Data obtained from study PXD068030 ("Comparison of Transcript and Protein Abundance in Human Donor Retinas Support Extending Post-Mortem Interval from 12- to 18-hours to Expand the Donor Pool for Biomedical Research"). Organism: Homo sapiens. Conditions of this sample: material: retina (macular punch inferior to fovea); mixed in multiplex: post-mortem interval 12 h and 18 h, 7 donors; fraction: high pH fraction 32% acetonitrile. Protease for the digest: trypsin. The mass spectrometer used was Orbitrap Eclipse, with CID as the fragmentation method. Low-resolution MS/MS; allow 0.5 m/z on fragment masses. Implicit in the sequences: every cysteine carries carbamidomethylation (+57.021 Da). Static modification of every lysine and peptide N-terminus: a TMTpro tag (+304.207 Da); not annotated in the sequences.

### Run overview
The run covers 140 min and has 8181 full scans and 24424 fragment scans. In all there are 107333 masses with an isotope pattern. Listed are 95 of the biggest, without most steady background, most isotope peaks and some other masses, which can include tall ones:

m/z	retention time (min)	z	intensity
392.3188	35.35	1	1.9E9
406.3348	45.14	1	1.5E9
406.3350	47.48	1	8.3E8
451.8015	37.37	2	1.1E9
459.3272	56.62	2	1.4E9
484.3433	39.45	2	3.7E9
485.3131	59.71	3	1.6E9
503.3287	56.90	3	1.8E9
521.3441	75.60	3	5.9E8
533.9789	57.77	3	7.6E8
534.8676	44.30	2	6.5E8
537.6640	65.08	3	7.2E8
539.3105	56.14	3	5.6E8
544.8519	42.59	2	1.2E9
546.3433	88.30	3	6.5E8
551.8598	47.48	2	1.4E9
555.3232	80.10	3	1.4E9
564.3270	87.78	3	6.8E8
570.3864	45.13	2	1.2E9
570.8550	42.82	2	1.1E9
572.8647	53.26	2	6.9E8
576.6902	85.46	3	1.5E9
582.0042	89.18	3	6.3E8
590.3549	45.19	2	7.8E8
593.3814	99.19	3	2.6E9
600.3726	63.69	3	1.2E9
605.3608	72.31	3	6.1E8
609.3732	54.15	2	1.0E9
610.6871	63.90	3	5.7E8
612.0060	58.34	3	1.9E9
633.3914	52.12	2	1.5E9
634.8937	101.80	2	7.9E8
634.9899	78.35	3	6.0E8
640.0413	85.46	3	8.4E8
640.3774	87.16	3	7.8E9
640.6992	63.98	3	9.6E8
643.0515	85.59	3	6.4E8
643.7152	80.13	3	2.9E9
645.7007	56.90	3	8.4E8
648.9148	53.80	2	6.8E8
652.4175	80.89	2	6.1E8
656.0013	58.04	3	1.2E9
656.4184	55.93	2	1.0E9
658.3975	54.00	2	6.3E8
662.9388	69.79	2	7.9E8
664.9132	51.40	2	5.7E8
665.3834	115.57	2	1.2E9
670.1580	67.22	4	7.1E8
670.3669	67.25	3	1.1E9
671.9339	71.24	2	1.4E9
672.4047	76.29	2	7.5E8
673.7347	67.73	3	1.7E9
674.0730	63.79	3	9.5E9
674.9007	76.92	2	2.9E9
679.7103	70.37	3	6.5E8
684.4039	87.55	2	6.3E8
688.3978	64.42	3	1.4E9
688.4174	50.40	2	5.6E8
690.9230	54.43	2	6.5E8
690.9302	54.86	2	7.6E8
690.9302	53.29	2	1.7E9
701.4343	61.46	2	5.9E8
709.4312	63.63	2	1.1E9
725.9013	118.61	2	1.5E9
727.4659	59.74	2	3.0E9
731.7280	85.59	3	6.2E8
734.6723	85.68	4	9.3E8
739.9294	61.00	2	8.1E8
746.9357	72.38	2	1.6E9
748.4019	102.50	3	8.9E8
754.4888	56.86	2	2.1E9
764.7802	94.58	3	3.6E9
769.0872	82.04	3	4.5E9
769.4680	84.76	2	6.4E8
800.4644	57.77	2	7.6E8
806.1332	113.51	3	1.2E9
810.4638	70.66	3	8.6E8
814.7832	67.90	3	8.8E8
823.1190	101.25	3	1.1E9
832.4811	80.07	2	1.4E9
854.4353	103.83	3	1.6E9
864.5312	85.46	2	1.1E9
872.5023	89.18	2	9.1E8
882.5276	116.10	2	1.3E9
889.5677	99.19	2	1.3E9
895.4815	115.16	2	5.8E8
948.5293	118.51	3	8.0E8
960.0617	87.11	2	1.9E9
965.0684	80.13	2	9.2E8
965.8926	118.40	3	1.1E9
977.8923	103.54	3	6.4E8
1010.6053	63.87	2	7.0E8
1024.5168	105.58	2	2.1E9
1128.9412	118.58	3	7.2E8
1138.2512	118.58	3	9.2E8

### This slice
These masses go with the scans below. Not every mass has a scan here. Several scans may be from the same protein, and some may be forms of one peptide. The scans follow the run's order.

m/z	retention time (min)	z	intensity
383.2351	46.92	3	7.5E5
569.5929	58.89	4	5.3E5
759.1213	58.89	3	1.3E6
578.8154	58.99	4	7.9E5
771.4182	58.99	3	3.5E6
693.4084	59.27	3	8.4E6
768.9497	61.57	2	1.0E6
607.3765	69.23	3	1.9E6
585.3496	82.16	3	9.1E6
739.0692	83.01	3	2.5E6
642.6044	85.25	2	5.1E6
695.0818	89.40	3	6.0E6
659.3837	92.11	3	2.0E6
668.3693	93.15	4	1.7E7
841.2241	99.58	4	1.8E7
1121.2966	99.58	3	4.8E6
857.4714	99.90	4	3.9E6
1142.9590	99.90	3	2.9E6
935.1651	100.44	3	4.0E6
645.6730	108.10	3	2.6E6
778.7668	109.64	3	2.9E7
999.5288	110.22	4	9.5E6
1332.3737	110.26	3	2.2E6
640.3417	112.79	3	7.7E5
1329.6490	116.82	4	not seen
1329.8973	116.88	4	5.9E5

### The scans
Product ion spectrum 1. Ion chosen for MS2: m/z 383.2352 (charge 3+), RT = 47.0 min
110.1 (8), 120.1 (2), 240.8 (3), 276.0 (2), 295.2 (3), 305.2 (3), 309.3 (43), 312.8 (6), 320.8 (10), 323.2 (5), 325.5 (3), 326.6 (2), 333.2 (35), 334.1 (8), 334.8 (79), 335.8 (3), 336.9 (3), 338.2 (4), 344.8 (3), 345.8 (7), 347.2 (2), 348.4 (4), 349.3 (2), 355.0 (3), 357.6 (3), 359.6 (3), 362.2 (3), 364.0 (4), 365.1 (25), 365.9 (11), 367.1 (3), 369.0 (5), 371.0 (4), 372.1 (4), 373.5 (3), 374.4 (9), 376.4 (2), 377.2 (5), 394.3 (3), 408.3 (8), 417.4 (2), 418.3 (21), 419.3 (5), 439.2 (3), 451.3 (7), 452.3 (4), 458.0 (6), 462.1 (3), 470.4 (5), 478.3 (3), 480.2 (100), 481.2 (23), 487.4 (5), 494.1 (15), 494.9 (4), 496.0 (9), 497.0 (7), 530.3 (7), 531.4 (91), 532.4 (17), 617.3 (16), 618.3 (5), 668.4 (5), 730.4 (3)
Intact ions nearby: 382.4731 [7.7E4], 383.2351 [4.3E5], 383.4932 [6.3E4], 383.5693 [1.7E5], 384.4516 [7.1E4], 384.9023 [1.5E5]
First choice: IIHFGTR (confidence 0.99)
Source protein: Complement C5 (C5, P01031)
Explained peaks: H immonium 110.1, F immonium 120.1, y5++ 309.3, y3 333.2, b3++ 334.8, b4++ 408.3, b1 418.3, b1 M+1 419.3, y4 480.2, y4 M+1 481.2, b2 531.4, b2 M+1 532.4, y5 617.3, y5 M+1 618.3, b3 668.4, y6 730.4

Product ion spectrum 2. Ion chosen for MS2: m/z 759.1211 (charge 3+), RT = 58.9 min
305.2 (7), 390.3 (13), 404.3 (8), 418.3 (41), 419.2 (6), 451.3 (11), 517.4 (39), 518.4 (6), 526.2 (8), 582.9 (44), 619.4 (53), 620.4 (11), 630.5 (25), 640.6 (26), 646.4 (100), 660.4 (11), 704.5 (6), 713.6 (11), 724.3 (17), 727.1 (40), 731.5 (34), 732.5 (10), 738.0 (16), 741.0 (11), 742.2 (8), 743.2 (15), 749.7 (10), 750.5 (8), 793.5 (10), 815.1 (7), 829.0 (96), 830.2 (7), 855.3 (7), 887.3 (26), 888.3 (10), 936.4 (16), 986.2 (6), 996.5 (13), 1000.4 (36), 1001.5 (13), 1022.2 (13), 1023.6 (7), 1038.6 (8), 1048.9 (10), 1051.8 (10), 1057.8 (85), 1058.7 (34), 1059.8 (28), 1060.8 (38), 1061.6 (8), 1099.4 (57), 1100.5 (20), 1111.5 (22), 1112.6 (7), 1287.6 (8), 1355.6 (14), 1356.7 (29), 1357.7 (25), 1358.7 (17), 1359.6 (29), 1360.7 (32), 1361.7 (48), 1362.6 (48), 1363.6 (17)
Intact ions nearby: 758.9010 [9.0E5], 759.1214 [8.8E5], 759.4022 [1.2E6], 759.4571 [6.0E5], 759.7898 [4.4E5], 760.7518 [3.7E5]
First choice: VYSLNDDLKPAK (confidence 0.99)
Source protein: Complement C5 (C5, P01031)
Explained peaks: b1 404.3, y1 451.3, y5++ 582.9, y3 619.4, y3 M+1 620.4, y6++ 640.6, b4-NH3 750.5, b9++ 829.0, y10++ 855.3, y11++ 936.4, b6 996.5, y4 1051.8, b7 1111.5, b7 M+1 1112.6

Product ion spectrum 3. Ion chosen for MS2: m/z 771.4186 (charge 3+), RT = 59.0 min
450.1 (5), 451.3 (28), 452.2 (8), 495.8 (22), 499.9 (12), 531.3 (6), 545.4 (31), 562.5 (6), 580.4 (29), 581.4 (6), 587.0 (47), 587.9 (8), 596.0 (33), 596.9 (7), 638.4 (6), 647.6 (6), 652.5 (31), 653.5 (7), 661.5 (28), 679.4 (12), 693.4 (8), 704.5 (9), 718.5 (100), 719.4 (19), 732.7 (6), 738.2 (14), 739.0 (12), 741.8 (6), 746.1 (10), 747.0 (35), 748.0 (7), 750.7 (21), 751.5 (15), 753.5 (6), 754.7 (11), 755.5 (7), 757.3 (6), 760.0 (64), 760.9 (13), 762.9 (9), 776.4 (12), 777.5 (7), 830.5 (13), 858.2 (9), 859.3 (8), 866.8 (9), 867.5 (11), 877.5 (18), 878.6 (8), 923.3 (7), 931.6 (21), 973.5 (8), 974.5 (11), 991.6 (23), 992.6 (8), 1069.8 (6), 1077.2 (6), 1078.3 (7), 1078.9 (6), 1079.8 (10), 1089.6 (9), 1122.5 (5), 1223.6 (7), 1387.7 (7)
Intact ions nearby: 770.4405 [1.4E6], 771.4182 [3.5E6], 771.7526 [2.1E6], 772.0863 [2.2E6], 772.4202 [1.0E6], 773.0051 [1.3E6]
First choice: FLQHCVTMNTPVEK (confidence 0.99)
Source protein: Leucine-rich PPR motif-containing protein, mitochondrial (LRPPRC, P42704)
Explained peaks: y1 451.3, b5++ 495.8, b6++ 545.4, y2 580.4, y2 M+1 581.4, b7-H2O++ 587.0, b7++ 596.0, b8-H2O++ 652.5, b8++ or y3-H2O 661.5, y3 679.4, b3 693.4, b9++ 718.5, y10++ 741.8, b10-H2O++ 760.0, y4 776.4, y4 M+1 777.5, b4 830.5, b12-H2O++ 858.2, b12++ 866.8, y5 877.5, y5 M+1 878.6, b13++ 931.6, y6-NH3 974.5, y6 991.6, y6 M+1 992.6, b6 1089.6, y7 1122.5, y8 1223.6

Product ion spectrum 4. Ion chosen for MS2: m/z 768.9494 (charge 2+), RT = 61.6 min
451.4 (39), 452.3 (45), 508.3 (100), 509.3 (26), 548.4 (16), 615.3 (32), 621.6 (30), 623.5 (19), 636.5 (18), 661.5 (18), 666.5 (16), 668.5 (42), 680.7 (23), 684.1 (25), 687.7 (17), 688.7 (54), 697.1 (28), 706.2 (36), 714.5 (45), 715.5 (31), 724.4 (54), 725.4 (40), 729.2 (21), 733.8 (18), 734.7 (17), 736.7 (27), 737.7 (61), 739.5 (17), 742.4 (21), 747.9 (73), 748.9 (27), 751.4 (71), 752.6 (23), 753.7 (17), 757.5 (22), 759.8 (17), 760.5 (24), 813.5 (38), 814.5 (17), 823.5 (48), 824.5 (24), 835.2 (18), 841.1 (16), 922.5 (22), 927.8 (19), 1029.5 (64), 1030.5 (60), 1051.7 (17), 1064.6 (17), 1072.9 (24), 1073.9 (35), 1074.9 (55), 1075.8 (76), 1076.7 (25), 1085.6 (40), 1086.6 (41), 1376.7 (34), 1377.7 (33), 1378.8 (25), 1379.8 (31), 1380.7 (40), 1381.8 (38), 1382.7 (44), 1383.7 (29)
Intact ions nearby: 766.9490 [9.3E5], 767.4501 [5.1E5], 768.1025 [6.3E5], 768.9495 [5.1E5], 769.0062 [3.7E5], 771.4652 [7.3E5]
First choice: FYVVTDGK (confidence 0.99)
Source protein: Mannosyl-oligosaccharide glucosidase (MOGS, Q13724)
Explained peaks: y1 451.4, b1 452.3, y2 508.3, y2 M+1 509.3, b2 615.3, y3 623.5, b3 714.5, y4 724.4, precursor-H2O++ 759.8, b4 813.5, b4 M+1 814.5, y5 823.5, y5 M+1 824.5, y6 922.5, b6 1029.5, y7 1085.6, b7 1086.6

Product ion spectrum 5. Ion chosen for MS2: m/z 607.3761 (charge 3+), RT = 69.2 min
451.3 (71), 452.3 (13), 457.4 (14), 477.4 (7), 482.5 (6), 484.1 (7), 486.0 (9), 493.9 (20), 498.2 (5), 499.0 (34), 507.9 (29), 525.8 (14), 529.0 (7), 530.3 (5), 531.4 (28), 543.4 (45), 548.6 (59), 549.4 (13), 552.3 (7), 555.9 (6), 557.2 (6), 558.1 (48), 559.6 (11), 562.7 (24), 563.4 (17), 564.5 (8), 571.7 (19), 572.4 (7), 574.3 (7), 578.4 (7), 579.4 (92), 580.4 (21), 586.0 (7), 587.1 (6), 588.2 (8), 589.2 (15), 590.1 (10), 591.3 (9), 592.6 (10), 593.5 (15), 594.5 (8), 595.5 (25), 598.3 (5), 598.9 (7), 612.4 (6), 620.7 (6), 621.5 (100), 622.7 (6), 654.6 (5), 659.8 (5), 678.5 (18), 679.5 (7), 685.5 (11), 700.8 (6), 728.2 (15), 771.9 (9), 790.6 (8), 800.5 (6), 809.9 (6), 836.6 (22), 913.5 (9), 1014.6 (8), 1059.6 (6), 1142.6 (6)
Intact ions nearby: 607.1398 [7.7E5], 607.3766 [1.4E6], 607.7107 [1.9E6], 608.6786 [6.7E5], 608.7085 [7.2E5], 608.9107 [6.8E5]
First choice: LLPGDLTQVQK (confidence 0.99)
Source protein: Dedicator of cytokinesis protein 5 (DOCK5, Q9H7D0)
Explained peaks: y1 451.3, y1 M+1 452.3, b6++ 457.4, b7-H2O++ 499.0, b7++ 507.9, b2 531.4, b8++ 571.7, y2 579.4, y2 M+1 580.4, b9-H2O++ 612.4, b9++ 621.5, y3 678.5, y3 M+1 679.5, b4 685.5, b5 800.5, b6 913.5, b7 1014.6, b8 1142.6

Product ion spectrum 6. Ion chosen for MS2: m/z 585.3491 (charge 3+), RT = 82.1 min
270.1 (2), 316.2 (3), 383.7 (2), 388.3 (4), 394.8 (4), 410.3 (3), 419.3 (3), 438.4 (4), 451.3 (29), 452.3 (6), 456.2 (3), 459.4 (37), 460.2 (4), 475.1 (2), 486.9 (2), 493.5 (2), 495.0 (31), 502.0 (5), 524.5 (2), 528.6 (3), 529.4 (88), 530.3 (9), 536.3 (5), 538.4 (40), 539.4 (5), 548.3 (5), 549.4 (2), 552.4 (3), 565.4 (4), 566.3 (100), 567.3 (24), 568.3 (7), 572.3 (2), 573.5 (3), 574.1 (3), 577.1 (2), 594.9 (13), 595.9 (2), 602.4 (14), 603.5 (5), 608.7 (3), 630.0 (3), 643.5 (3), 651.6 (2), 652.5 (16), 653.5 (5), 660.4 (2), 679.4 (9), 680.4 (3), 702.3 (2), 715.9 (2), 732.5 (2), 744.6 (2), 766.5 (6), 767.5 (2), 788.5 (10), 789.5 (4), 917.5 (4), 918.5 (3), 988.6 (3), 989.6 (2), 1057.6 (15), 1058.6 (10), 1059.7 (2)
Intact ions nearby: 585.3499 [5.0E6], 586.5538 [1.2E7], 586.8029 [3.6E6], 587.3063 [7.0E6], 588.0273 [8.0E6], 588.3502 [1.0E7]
First choice: LAIWEASLDK (confidence 0.99)
Source protein: Required for meiotic nuclear division protein 1 homolog (RMND1, Q9NWS8)
Explained peaks: y5++ 419.3, y1 451.3, y1 M+1 452.3, b5++ 459.4, b6++ 495.0, b7-H2O++ 529.4, b7++ 538.4, y2-H2O 548.3, y2-H2O M+1 549.4, y2 566.3, y2 M+1 567.3, b8++ 594.9, b3 602.4, b3 M+1 603.5, b9++ 652.5, y3 679.4, y3 M+1 680.4, y4 766.5, y4 M+1 767.5, b4 788.5, b4 M+1 789.5, b5 917.5, b5 M+1 918.5, b6 988.6, b7-H2O 1057.6, b7-H2O M+1 1058.6

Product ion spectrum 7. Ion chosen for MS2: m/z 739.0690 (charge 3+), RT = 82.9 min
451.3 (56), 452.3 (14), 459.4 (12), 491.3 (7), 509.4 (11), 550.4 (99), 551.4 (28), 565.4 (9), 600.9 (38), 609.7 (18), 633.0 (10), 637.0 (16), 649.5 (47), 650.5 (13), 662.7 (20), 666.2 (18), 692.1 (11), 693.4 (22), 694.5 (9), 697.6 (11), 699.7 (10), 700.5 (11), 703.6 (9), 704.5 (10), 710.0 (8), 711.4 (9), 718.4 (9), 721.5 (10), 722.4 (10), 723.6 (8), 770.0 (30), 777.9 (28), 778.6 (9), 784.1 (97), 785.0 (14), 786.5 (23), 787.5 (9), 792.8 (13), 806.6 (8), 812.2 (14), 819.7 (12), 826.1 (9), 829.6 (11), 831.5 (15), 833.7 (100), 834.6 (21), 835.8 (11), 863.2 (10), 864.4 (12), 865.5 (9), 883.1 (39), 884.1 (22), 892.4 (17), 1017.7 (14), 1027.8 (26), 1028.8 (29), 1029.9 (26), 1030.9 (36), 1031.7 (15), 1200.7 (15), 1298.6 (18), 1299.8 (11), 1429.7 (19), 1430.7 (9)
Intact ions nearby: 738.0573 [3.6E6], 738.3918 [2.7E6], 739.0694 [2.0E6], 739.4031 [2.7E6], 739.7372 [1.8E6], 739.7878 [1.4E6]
First choice: WLEMYGVDMHVVK (confidence 0.99)
Source protein: Band 4.1-like protein 5 (EPB41L5, Q9HCM4)
Explained peaks: y1 451.3, y1 M+1 452.3, y5++ 459.4, b1 491.3, y2 550.4, y2 M+1 551.4, y3 649.5, y3 M+1 650.5, b10++ 784.1, y4 786.5, y4 M+1 787.5, y11++ 806.6, b11++ 833.7, y12++ 863.2, b4 864.4, b12++ 883.1, b8 1298.6, b8 M+1 1299.8, b9 1429.7, b9 M+1 1430.7

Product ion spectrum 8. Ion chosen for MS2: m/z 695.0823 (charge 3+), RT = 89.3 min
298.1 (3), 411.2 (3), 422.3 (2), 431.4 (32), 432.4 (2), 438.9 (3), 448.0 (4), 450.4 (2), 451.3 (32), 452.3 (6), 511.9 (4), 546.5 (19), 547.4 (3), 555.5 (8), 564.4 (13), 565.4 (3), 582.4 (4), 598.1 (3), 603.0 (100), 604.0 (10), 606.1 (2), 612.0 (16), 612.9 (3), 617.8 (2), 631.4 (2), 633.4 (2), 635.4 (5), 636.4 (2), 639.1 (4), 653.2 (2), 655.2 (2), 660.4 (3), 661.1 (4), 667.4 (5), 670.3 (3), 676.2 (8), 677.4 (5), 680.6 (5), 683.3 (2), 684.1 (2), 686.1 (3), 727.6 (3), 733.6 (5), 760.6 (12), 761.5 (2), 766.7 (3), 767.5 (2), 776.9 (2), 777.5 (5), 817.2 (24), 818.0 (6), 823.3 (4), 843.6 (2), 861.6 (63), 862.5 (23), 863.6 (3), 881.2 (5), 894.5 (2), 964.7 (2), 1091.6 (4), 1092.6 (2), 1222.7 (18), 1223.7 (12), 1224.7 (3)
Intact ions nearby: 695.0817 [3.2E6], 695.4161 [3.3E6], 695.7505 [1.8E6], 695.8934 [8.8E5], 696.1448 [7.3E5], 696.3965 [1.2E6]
First choice: FIESIQSIPEALK (confidence 0.99)
Source protein: Required for meiotic nuclear division protein 1 homolog (RMND1, Q9NWS8)
Explained peaks: y5++ 431.4, y1 451.3, b6++ 511.9, y2-H2O or b7-H2O++ 546.5, b7++ 555.5, y2 564.4, b8-H2O++ 603.0, b8++ 612.0, y3 635.4, y3 M+1 636.4, b9++ 660.4, b11++ 760.6, b12++ 817.2, y5-H2O 843.6, y5 861.6, y5 M+1 862.5, b5 894.5, b7-H2O 1091.6, b8 1222.7, b8 M+1 1223.7

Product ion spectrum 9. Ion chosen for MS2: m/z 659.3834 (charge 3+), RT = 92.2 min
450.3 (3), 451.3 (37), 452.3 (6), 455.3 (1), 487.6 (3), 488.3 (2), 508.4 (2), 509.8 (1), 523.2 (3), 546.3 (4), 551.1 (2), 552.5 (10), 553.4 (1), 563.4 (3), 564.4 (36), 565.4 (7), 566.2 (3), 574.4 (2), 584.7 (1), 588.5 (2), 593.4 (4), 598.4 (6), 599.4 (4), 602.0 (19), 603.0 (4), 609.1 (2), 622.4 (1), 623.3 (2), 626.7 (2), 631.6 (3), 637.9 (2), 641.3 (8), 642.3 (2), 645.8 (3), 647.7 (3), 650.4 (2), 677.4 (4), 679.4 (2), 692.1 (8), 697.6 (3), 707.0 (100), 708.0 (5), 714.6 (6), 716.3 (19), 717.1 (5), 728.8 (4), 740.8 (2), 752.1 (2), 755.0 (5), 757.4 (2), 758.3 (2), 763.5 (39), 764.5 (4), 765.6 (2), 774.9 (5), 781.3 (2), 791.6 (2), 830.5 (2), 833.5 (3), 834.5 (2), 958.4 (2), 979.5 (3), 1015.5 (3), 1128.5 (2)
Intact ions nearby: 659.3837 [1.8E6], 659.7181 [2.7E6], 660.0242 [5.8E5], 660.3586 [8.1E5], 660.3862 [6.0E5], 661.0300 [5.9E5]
First choice: VFDYEGLGNLLK (confidence 0.99)
Source protein: Dedicator of cytokinesis protein 5 (DOCK5, Q9H7D0)
Explained peaks: y1 451.3, y1 M+1 452.3, y2 564.4, y2 M+1 565.4, b9-H2O++ 641.3, y3 677.4, b10++ 707.0, b11++ 763.5, b5 958.4, b6 1015.5

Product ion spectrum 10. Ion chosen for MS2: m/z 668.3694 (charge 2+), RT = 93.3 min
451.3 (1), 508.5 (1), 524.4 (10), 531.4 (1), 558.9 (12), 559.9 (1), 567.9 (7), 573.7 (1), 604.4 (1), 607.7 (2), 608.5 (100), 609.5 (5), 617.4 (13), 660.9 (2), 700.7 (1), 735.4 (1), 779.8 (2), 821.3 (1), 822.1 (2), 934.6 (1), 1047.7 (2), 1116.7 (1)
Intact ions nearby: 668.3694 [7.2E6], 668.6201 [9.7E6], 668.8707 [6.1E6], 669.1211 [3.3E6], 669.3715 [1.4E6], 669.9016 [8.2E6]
First choice: unknown

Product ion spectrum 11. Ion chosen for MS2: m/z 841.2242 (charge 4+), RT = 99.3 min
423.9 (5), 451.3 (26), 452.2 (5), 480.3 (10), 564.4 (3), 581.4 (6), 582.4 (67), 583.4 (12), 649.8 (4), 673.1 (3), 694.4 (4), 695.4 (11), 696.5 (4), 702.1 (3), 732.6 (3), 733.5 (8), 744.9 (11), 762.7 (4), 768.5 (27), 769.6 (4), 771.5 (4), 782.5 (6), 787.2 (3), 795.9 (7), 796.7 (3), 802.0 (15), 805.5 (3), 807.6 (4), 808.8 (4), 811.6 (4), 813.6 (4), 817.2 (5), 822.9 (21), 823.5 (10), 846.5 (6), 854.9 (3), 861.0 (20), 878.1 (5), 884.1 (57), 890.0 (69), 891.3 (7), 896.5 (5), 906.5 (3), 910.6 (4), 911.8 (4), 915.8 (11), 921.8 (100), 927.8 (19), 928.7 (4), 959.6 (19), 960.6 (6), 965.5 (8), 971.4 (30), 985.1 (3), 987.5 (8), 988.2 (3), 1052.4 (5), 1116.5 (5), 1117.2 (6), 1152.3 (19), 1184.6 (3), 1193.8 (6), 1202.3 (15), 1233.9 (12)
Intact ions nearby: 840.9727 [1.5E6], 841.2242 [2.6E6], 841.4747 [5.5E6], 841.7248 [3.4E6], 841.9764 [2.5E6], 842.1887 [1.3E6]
First choice: SVLELIPELNEKEEAYNSLMK (confidence 0.99)
Source protein: Leucine-rich PPR motif-containing protein, mitochondrial (LRPPRC, P42704)
Explained peaks: y1 451.3, y1 M+1 452.2, b6++ 480.3, y2 582.4, y2 M+1 583.4, y3 695.4, y3 M+1 696.5, b4 733.5, b11++ 771.5, y4 782.5, y15+++ 802.0, b5 846.5, y5 896.5, b6 959.6, b6 M+1 960.6, b12++ 987.5, b15++ 1152.3, y15++ 1202.3, b16++ 1233.9

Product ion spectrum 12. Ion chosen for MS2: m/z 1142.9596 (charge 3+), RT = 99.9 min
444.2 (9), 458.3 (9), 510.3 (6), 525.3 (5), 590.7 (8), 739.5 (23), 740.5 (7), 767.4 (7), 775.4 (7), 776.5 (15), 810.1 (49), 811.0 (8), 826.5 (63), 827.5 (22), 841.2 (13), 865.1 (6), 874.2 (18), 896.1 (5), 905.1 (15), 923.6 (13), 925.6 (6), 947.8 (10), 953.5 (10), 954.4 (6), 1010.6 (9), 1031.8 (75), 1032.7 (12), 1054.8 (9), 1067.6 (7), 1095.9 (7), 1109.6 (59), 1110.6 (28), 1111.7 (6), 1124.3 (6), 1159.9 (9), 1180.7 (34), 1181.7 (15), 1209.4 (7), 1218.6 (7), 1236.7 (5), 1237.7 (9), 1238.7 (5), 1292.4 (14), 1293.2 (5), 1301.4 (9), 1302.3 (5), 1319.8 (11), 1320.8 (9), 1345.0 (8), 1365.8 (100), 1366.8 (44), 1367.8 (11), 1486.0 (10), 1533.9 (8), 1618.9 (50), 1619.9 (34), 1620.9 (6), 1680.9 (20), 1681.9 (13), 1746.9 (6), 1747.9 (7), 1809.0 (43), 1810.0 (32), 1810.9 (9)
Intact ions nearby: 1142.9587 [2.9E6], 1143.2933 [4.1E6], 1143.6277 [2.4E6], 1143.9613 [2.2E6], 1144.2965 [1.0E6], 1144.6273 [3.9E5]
First choice: GLTTVFSGIGQPAFQPDSPLPSVSPALSPVR (confidence 0.99)
Source protein: Espin (ESPN, B1AK53)
Explained peaks: y4 458.3, y7 739.5, y7 M+1 740.5, b13++ 767.4, b5 776.5, y16++ 810.1, y8 826.5, y8 M+1 827.5, b14++ 841.2, y17-H2O++ 865.1, y17++ 874.2, b15-H2O++ 896.1, b15++ 905.1, b6 923.6, y9 925.6, y18++ 947.8, b16++ 953.5, b7 1010.6, y20++ 1031.8, b18++ 1054.8, b8 1067.6, y21++ 1095.9, y11 1109.6, y11 M+1 1110.6, y22++ 1124.3, b20++ 1159.9, b9 or y23++ 1180.7, y24++ 1209.4, b10 1237.7, b10 M+1 1238.7, b23-H2O++ 1292.4, b23++ 1301.4, y13 1319.8, y13 M+1 1320.8, b24++ 1345.0, b11 1365.8, b11 M+1 1366.8, b13 1533.9, y16 1618.9, y16 M+1 1619.9, b14 1680.9, b14 M+1 1681.9, y17 1746.9, y17 M+1 1747.9, b15 1809.0, b15 M+1 1810.0

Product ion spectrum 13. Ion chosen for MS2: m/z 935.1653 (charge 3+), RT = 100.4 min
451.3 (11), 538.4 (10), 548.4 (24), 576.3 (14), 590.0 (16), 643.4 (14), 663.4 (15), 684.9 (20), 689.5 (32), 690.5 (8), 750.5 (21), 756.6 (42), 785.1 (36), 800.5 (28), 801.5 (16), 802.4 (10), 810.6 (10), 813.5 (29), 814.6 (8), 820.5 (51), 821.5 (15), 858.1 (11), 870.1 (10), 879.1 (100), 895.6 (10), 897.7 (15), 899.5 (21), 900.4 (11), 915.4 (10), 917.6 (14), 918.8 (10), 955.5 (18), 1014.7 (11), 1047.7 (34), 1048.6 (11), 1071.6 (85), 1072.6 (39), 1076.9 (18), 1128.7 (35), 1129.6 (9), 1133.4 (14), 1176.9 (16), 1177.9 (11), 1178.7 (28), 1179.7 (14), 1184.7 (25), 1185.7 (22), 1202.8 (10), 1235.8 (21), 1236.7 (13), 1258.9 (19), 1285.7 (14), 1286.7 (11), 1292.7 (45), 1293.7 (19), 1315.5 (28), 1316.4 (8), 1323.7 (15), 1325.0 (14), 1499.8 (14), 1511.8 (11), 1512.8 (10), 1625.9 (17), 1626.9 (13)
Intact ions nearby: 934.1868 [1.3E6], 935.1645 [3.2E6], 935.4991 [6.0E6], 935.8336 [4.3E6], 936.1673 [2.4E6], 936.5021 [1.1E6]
First choice: TGILMLNMGGPETLGDVHDFLLR (confidence 0.99)
Source protein: Ferrochelatase, mitochondrial (FECH, P22830)
Explained peaks: y4 548.4, b3 576.3, y11++ 643.4, y5 663.4, b4 689.5, b4 M+1 690.5, y13++ 756.6, y14++ 785.1, y6 800.5, y6 M+1 801.5, b13++ 810.6, y15++ 813.5, b5 820.5, b5 M+1 821.5, b14-H2O++ 858.1, y16-H2O++ 870.1, y16++ 879.1, b15++ 895.6, y7 899.5, y7 M+1 900.4, y8 1014.7, b7 1047.7, b7 M+1 1048.6, y9 1071.6, y9 M+1 1072.6, b19++ 1128.7, b8 1178.7, b8 M+1 1179.7, y10 1184.7, y10 M+1 1185.7, b9 1235.8, b9 M+1 1236.7, b21++ 1258.9, y11 1285.7, y11 M+1 1286.7, b10 1292.7, b10 M+1 1293.7, b22++ 1315.5, y13 1511.8, y13 M+1 1512.8, y15 1625.9, y15 M+1 1626.9

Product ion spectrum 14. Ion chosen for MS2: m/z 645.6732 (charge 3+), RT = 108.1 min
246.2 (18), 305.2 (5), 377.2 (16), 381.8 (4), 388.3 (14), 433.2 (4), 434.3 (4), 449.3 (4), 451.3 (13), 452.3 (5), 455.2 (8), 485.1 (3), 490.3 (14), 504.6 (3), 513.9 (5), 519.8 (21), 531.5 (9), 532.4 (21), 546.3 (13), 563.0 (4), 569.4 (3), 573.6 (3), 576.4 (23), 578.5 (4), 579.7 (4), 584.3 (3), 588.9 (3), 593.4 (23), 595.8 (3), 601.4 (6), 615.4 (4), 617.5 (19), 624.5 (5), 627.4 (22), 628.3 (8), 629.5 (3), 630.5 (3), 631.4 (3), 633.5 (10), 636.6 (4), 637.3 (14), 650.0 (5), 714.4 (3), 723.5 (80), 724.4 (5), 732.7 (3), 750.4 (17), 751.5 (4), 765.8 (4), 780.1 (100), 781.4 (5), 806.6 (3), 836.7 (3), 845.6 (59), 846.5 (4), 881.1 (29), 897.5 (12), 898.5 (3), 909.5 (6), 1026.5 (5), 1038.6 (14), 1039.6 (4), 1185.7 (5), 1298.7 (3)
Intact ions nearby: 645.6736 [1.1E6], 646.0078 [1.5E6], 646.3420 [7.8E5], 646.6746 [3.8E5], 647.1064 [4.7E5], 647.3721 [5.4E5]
First choice: QLSFEEFIM[Oxidation]LMAR (confidence 0.99)
Source protein: Protein S100-A9 (S100A9, P06702)
Explained peaks: y2 246.2, y3 377.2, b1 433.2, y7++ 449.3, b5++ 455.2, y4 490.3, y8++ 513.9, b6++ 519.8, b2 546.3, y9++ 578.5, b7-H2O++ 584.3, b7++ 593.4, b3-H2O 615.4, b3 633.5, y5 637.3, b8++ 650.0, b9-H2O++ 714.4, b9++ 723.5, y6 750.4, y6 M+1 751.5, b10++ 780.1, b11++ 845.6, b12++ 881.1, y7 897.5, y7 M+1 898.5, b5 909.5, y8 1026.5, b6 1038.6, b6 M+1 1039.6, b7 1185.7, b8 1298.7

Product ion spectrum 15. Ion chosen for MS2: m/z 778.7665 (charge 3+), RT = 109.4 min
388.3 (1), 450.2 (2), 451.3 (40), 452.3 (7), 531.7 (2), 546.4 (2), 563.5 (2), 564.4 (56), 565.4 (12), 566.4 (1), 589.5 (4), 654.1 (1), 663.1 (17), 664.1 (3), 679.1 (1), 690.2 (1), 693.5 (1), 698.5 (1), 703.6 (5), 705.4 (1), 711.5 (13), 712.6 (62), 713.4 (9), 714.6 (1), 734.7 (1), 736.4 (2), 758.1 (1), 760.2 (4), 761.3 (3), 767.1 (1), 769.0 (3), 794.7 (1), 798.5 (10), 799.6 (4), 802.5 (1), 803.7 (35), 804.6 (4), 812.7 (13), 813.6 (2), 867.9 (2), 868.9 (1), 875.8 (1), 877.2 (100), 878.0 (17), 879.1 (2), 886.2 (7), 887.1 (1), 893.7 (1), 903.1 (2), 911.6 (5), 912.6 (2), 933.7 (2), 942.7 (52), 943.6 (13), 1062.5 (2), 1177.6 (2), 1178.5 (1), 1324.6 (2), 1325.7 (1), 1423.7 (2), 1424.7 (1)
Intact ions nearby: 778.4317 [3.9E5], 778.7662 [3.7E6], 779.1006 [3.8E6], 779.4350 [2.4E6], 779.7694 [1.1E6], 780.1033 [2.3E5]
First choice: SEAAN[Deamidated]GNLDFVLSFLK (confidence 0.70) or SEAANGN[Deamidated]LDFVLSFLK (confidence 0.10)
Too few site-determining ions to place the modification firmly.
Source protein: Leucine-rich PPR motif-containing protein, mitochondrial (LRPPRC, P42704), if the peptide is right
Explained peaks, assuming the first: y1 451.3, y1 M+1 452.3, b8++ 531.7, y2 564.4, y2 M+1 565.4, b9++ 589.5, b10++ 663.1, b11-H2O++ 703.6, y3 711.5, b11++ 712.6, b12++ 769.0, y4 798.5, y4 M+1 799.6, b13-H2O++ 803.7, b13++ 812.7, b14-H2O++ 877.2, b14++ 886.2, y5 911.6, y5 M+1 912.6, b15++ 942.7, b8 1062.5, b9 1177.6, b9 M+1 1178.5, b10 1324.6, b10 M+1 1325.7, b11 1423.7, b11 M+1 1424.7

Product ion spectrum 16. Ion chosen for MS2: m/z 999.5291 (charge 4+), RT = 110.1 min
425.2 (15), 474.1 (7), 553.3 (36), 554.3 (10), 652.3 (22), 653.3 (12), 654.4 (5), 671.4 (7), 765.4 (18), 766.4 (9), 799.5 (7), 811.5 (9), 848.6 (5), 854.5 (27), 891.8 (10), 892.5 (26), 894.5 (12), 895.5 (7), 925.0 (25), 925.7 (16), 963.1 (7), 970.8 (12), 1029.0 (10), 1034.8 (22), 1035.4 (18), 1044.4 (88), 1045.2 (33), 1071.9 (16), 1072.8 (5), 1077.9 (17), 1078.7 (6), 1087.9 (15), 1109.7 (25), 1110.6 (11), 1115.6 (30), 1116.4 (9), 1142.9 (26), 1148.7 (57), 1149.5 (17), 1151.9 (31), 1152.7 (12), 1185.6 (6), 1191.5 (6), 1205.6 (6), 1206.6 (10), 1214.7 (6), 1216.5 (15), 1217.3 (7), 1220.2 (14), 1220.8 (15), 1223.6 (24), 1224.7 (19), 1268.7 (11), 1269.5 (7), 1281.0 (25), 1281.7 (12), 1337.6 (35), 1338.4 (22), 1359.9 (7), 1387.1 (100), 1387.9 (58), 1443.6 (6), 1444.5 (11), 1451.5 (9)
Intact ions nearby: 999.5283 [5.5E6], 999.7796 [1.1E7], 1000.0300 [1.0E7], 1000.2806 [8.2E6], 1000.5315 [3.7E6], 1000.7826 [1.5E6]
First choice: LSGLTSTLPDTVLSHLFSQEELVNNTELVQSYR (confidence 0.99)
Source protein: Protein NDRG4 (NDRG4, Q9ULP0)
Explained peaks: y3 425.2, y4 553.3, y4 M+1 554.3, y5 652.3, y5 M+1 653.3, y6 765.4, y6 M+1 766.4, y7 894.5, y7 M+1 895.5, b16++ 970.8, y17++ 1029.0, b17++ 1044.4, b18++ 1087.9, y9 1109.7, y9 M+1 1110.6, b19++ 1151.9, y10-H2O 1205.6, y10-NH3 1206.6, b20++ 1216.5, y10 1223.6, y10 M+1 1224.7, b21++ 1281.0, b22++ 1337.6, b23++ 1387.1

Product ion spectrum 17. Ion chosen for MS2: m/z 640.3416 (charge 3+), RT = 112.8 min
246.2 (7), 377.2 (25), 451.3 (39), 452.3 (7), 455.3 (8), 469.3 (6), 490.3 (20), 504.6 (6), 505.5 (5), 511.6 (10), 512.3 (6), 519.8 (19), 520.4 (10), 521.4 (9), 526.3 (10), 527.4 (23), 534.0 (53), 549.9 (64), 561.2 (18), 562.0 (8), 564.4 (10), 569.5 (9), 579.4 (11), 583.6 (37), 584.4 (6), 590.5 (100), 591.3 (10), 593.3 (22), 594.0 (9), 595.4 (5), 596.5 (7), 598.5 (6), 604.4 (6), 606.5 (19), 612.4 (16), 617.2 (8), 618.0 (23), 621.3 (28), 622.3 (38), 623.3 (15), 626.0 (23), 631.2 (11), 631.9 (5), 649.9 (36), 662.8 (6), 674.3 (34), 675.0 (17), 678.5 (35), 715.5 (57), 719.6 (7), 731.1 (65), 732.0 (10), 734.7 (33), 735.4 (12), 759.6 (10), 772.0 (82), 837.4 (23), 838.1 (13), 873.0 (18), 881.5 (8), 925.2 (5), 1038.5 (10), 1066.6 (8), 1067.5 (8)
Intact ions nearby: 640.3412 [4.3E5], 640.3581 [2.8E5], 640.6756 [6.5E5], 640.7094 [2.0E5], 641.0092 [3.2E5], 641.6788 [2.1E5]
Compared with scan 14, the neutral mass is about 15.99 Da lighter. Recurring here: that scan's b6, b6++, b7++, b8++, y2, y3 and y4. Moved by the same mass, divided by the ion's charge: that scan's b9++ to 715.5, b10++ to 772.0, b11++ to 837.4, b12++ to 873.0, y5 to 621.3.
First choice: QLSFEEFIMLMAR (confidence 0.90)
Source protein: Protein S100-A9 (S100A9, P06702)
Explained peaks: y2 246.2, y3 377.2, y4 490.3, b6++ 519.8, b7++ 593.3, y5-NH3 604.4, y5 621.3, b8++ 649.9, b9++ 715.5, b10++ 772.0, b11++ 837.4, b12++ 873.0, y7 881.5, b6 1038.5

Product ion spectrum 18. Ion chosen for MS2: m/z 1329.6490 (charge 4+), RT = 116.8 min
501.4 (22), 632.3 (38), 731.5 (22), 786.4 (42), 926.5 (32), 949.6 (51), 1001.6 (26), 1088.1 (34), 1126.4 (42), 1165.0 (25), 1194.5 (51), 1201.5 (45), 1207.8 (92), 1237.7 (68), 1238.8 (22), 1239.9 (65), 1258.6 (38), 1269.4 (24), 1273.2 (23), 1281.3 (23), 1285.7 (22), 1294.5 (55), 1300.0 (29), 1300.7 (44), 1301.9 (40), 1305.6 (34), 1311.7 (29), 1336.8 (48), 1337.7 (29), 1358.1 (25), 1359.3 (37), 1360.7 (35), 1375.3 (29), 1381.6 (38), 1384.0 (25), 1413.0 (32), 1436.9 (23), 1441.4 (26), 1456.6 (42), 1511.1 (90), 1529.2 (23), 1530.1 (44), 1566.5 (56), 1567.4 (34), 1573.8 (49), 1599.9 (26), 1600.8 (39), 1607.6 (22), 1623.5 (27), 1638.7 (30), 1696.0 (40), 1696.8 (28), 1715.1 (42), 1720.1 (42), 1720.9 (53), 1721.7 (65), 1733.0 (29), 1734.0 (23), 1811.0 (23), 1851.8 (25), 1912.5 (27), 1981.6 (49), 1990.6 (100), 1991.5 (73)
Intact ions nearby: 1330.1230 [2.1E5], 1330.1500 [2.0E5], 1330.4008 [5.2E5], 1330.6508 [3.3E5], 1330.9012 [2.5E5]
First choice: VLDVSNSFAVPFDEDDKDDSVWFLDHDYLENMYGMFK (confidence 0.99)
Source protein: 26S proteasome non-ATPase regulatory subunit 7 (PSMD7, P51665)
Explained peaks: b3 632.3, b4 731.5, y4 786.4, y12++ 926.5, y5 949.6, b7-H2O 1001.6, y21+++ 1088.1, y22+++ 1126.4, y23+++ 1165.0, y7 1194.5, b26+++ 1201.5, y24+++ 1207.8, b9 1237.7, b9 M+1 1238.8, b27+++ 1239.9, y18++ 1300.0, b10 1336.8, b10 M+1 1337.7, y19++ 1358.1, b19++ 1359.3, y28+++ 1360.7, y29+++ 1384.0, b31+++ 1413.0, y9 1436.9, b32+++ 1456.6, b33+++ 1511.1, y33+++ 1529.2, b34+++ 1530.1, b35+++ 1573.8, y10 1599.9, y35+++ 1600.8, b13 1696.0, b13 M+1 1696.8, y11 1715.1, b25++ 1733.0, y24++ 1811.0, y27++ 1990.6

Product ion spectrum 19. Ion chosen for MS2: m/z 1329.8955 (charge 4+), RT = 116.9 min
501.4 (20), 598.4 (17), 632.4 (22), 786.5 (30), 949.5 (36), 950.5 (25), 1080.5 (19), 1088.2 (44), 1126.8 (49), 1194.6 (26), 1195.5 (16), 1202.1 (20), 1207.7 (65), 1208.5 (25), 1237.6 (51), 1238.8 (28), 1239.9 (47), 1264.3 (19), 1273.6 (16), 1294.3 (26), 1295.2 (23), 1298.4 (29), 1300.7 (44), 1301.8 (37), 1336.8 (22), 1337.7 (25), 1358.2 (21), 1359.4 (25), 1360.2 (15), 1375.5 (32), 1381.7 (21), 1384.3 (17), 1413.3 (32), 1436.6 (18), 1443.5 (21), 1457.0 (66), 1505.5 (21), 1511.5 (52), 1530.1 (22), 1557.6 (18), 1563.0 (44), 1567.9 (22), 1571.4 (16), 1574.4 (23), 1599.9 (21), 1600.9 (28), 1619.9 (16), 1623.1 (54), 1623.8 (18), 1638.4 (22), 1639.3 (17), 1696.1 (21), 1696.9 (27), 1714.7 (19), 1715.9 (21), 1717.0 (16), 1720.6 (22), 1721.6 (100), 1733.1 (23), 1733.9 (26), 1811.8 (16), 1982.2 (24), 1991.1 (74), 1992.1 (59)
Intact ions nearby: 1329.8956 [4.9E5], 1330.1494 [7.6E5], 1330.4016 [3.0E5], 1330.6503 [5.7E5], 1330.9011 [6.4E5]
Compared with scan 18, this peptide measures about 0.99 Da heavier. Shared peaks include that scan's b32+++, b33+++, y4, y5, y19++, y21+++, y22+++ and y29+++.
First choice: VLDVSNSFAVPFDEDDKDDSVWFLDHDYLEN[Deamidated]MYGMFK (confidence 0.60)
Source protein: 26S proteasome non-ATPase regulatory subunit 7 (PSMD7, P51665), if the peptide is right
Explained peaks: y2 598.4, b3 632.4, y4 786.5, y5 949.5, y5 M+1 950.5, y6 1080.5, y21+++ 1088.2, y22+++ 1126.8, y16++ 1207.7, b9 1237.6, b9 M+1 1238.8, b27+++ 1239.9, b28+++ 1294.3, y18++ 1300.7, b10 1336.8, y19++ 1358.2, b19++ 1359.4, y29+++ 1384.3, b31+++ 1413.3, b21-H2O++ 1443.5, b32+++ 1457.0, b33+++ 1511.5, y10 or y35+++ 1600.9, y36+++ 1638.4, b13 1696.1, b25++ 1733.1, y24++ 1811.8, y27++ 1991.1

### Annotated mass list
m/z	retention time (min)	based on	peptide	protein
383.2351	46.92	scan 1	IIHFGTR	C5
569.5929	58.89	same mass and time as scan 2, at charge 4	VYSLNDDLKPAK	C5
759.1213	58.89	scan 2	VYSLNDDLKPAK	C5
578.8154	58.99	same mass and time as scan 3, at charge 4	FLQHCVTMNTPVEK	LRPPRC
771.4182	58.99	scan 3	FLQHCVTMNTPVEK	LRPPRC
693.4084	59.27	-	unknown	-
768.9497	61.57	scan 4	FYVVTDGK	MOGS
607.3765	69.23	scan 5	LLPGDLTQVQK	DOCK5
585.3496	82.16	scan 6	LAIWEASLDK	RMND1
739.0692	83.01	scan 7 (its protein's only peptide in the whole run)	WLEMYGVDMHVVK	EPB41L5 (rests on one peptide)
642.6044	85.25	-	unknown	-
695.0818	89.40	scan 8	FIESIQSIPEALK	RMND1
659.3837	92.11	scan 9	VFDYEGLGNLLK	DOCK5
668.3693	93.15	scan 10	unknown	-
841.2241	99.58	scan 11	SVLELIPELNEKEEAYNSLMK	LRPPRC
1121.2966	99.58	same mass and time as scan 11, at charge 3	SVLELIPELNEKEEAYNSLMK	LRPPRC
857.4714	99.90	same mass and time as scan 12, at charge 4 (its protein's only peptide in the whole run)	GLTTVFSGIGQPAFQPDSPLPSVSPALSPVR	ESPN (rests on one peptide)
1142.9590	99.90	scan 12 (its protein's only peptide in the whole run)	GLTTVFSGIGQPAFQPDSPLPSVSPALSPVR	ESPN (rests on one peptide)
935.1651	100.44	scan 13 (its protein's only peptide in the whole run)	TGILMLNMGGPETLGDVHDFLLR	FECH (rests on one peptide)
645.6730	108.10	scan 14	QLSFEEFIM[Oxidation]LMAR	S100A9
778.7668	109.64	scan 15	SEAAN[Deamidated]GNLDFVLSFLK (uncertain)	LRPPRC, if the peptide is right
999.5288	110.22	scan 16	LSGLTSTLPDTVLSHLFSQEELVNNTELVQSYR	NDRG4
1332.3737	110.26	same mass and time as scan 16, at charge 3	LSGLTSTLPDTVLSHLFSQEELVNNTELVQSYR	NDRG4
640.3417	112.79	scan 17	QLSFEEFIMLMAR	S100A9
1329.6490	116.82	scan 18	VLDVSNSFAVPFDEDDKDDSVWFLDHDYLENMYGMFK	PSMD7
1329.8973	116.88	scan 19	VLDVSNSFAVPFDEDDKDDSVWFLDHDYLEN[Deamidated]MYGMFK (uncertain)	PSMD7, if the peptide is right

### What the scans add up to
- Scans 1 and 2: 2 peptides of Complement C5 (C5, P01031). These scans cover residues 145-156 and 509-515 of its 1676 residues.
- Scans 3 and 11: 2 peptides of Leucine-rich PPR motif-containing protein, mitochondrial (LRPPRC, P42704). These scans cover residues 376-389 and 1306-1326 of its 1394 residues. Scan 15 may belong here too.
- Scans 5 and 9: 2 peptides of Dedicator of cytokinesis protein 5 (DOCK5, Q9H7D0). These scans cover residues 405-415 and 1332-1343 of its 1870 residues.
- Scans 6 and 8: 2 peptides of Required for meiotic nuclear division protein 1 homolog (RMND1, Q9NWS8). These scans cover residues 315-337 of its 449 residues.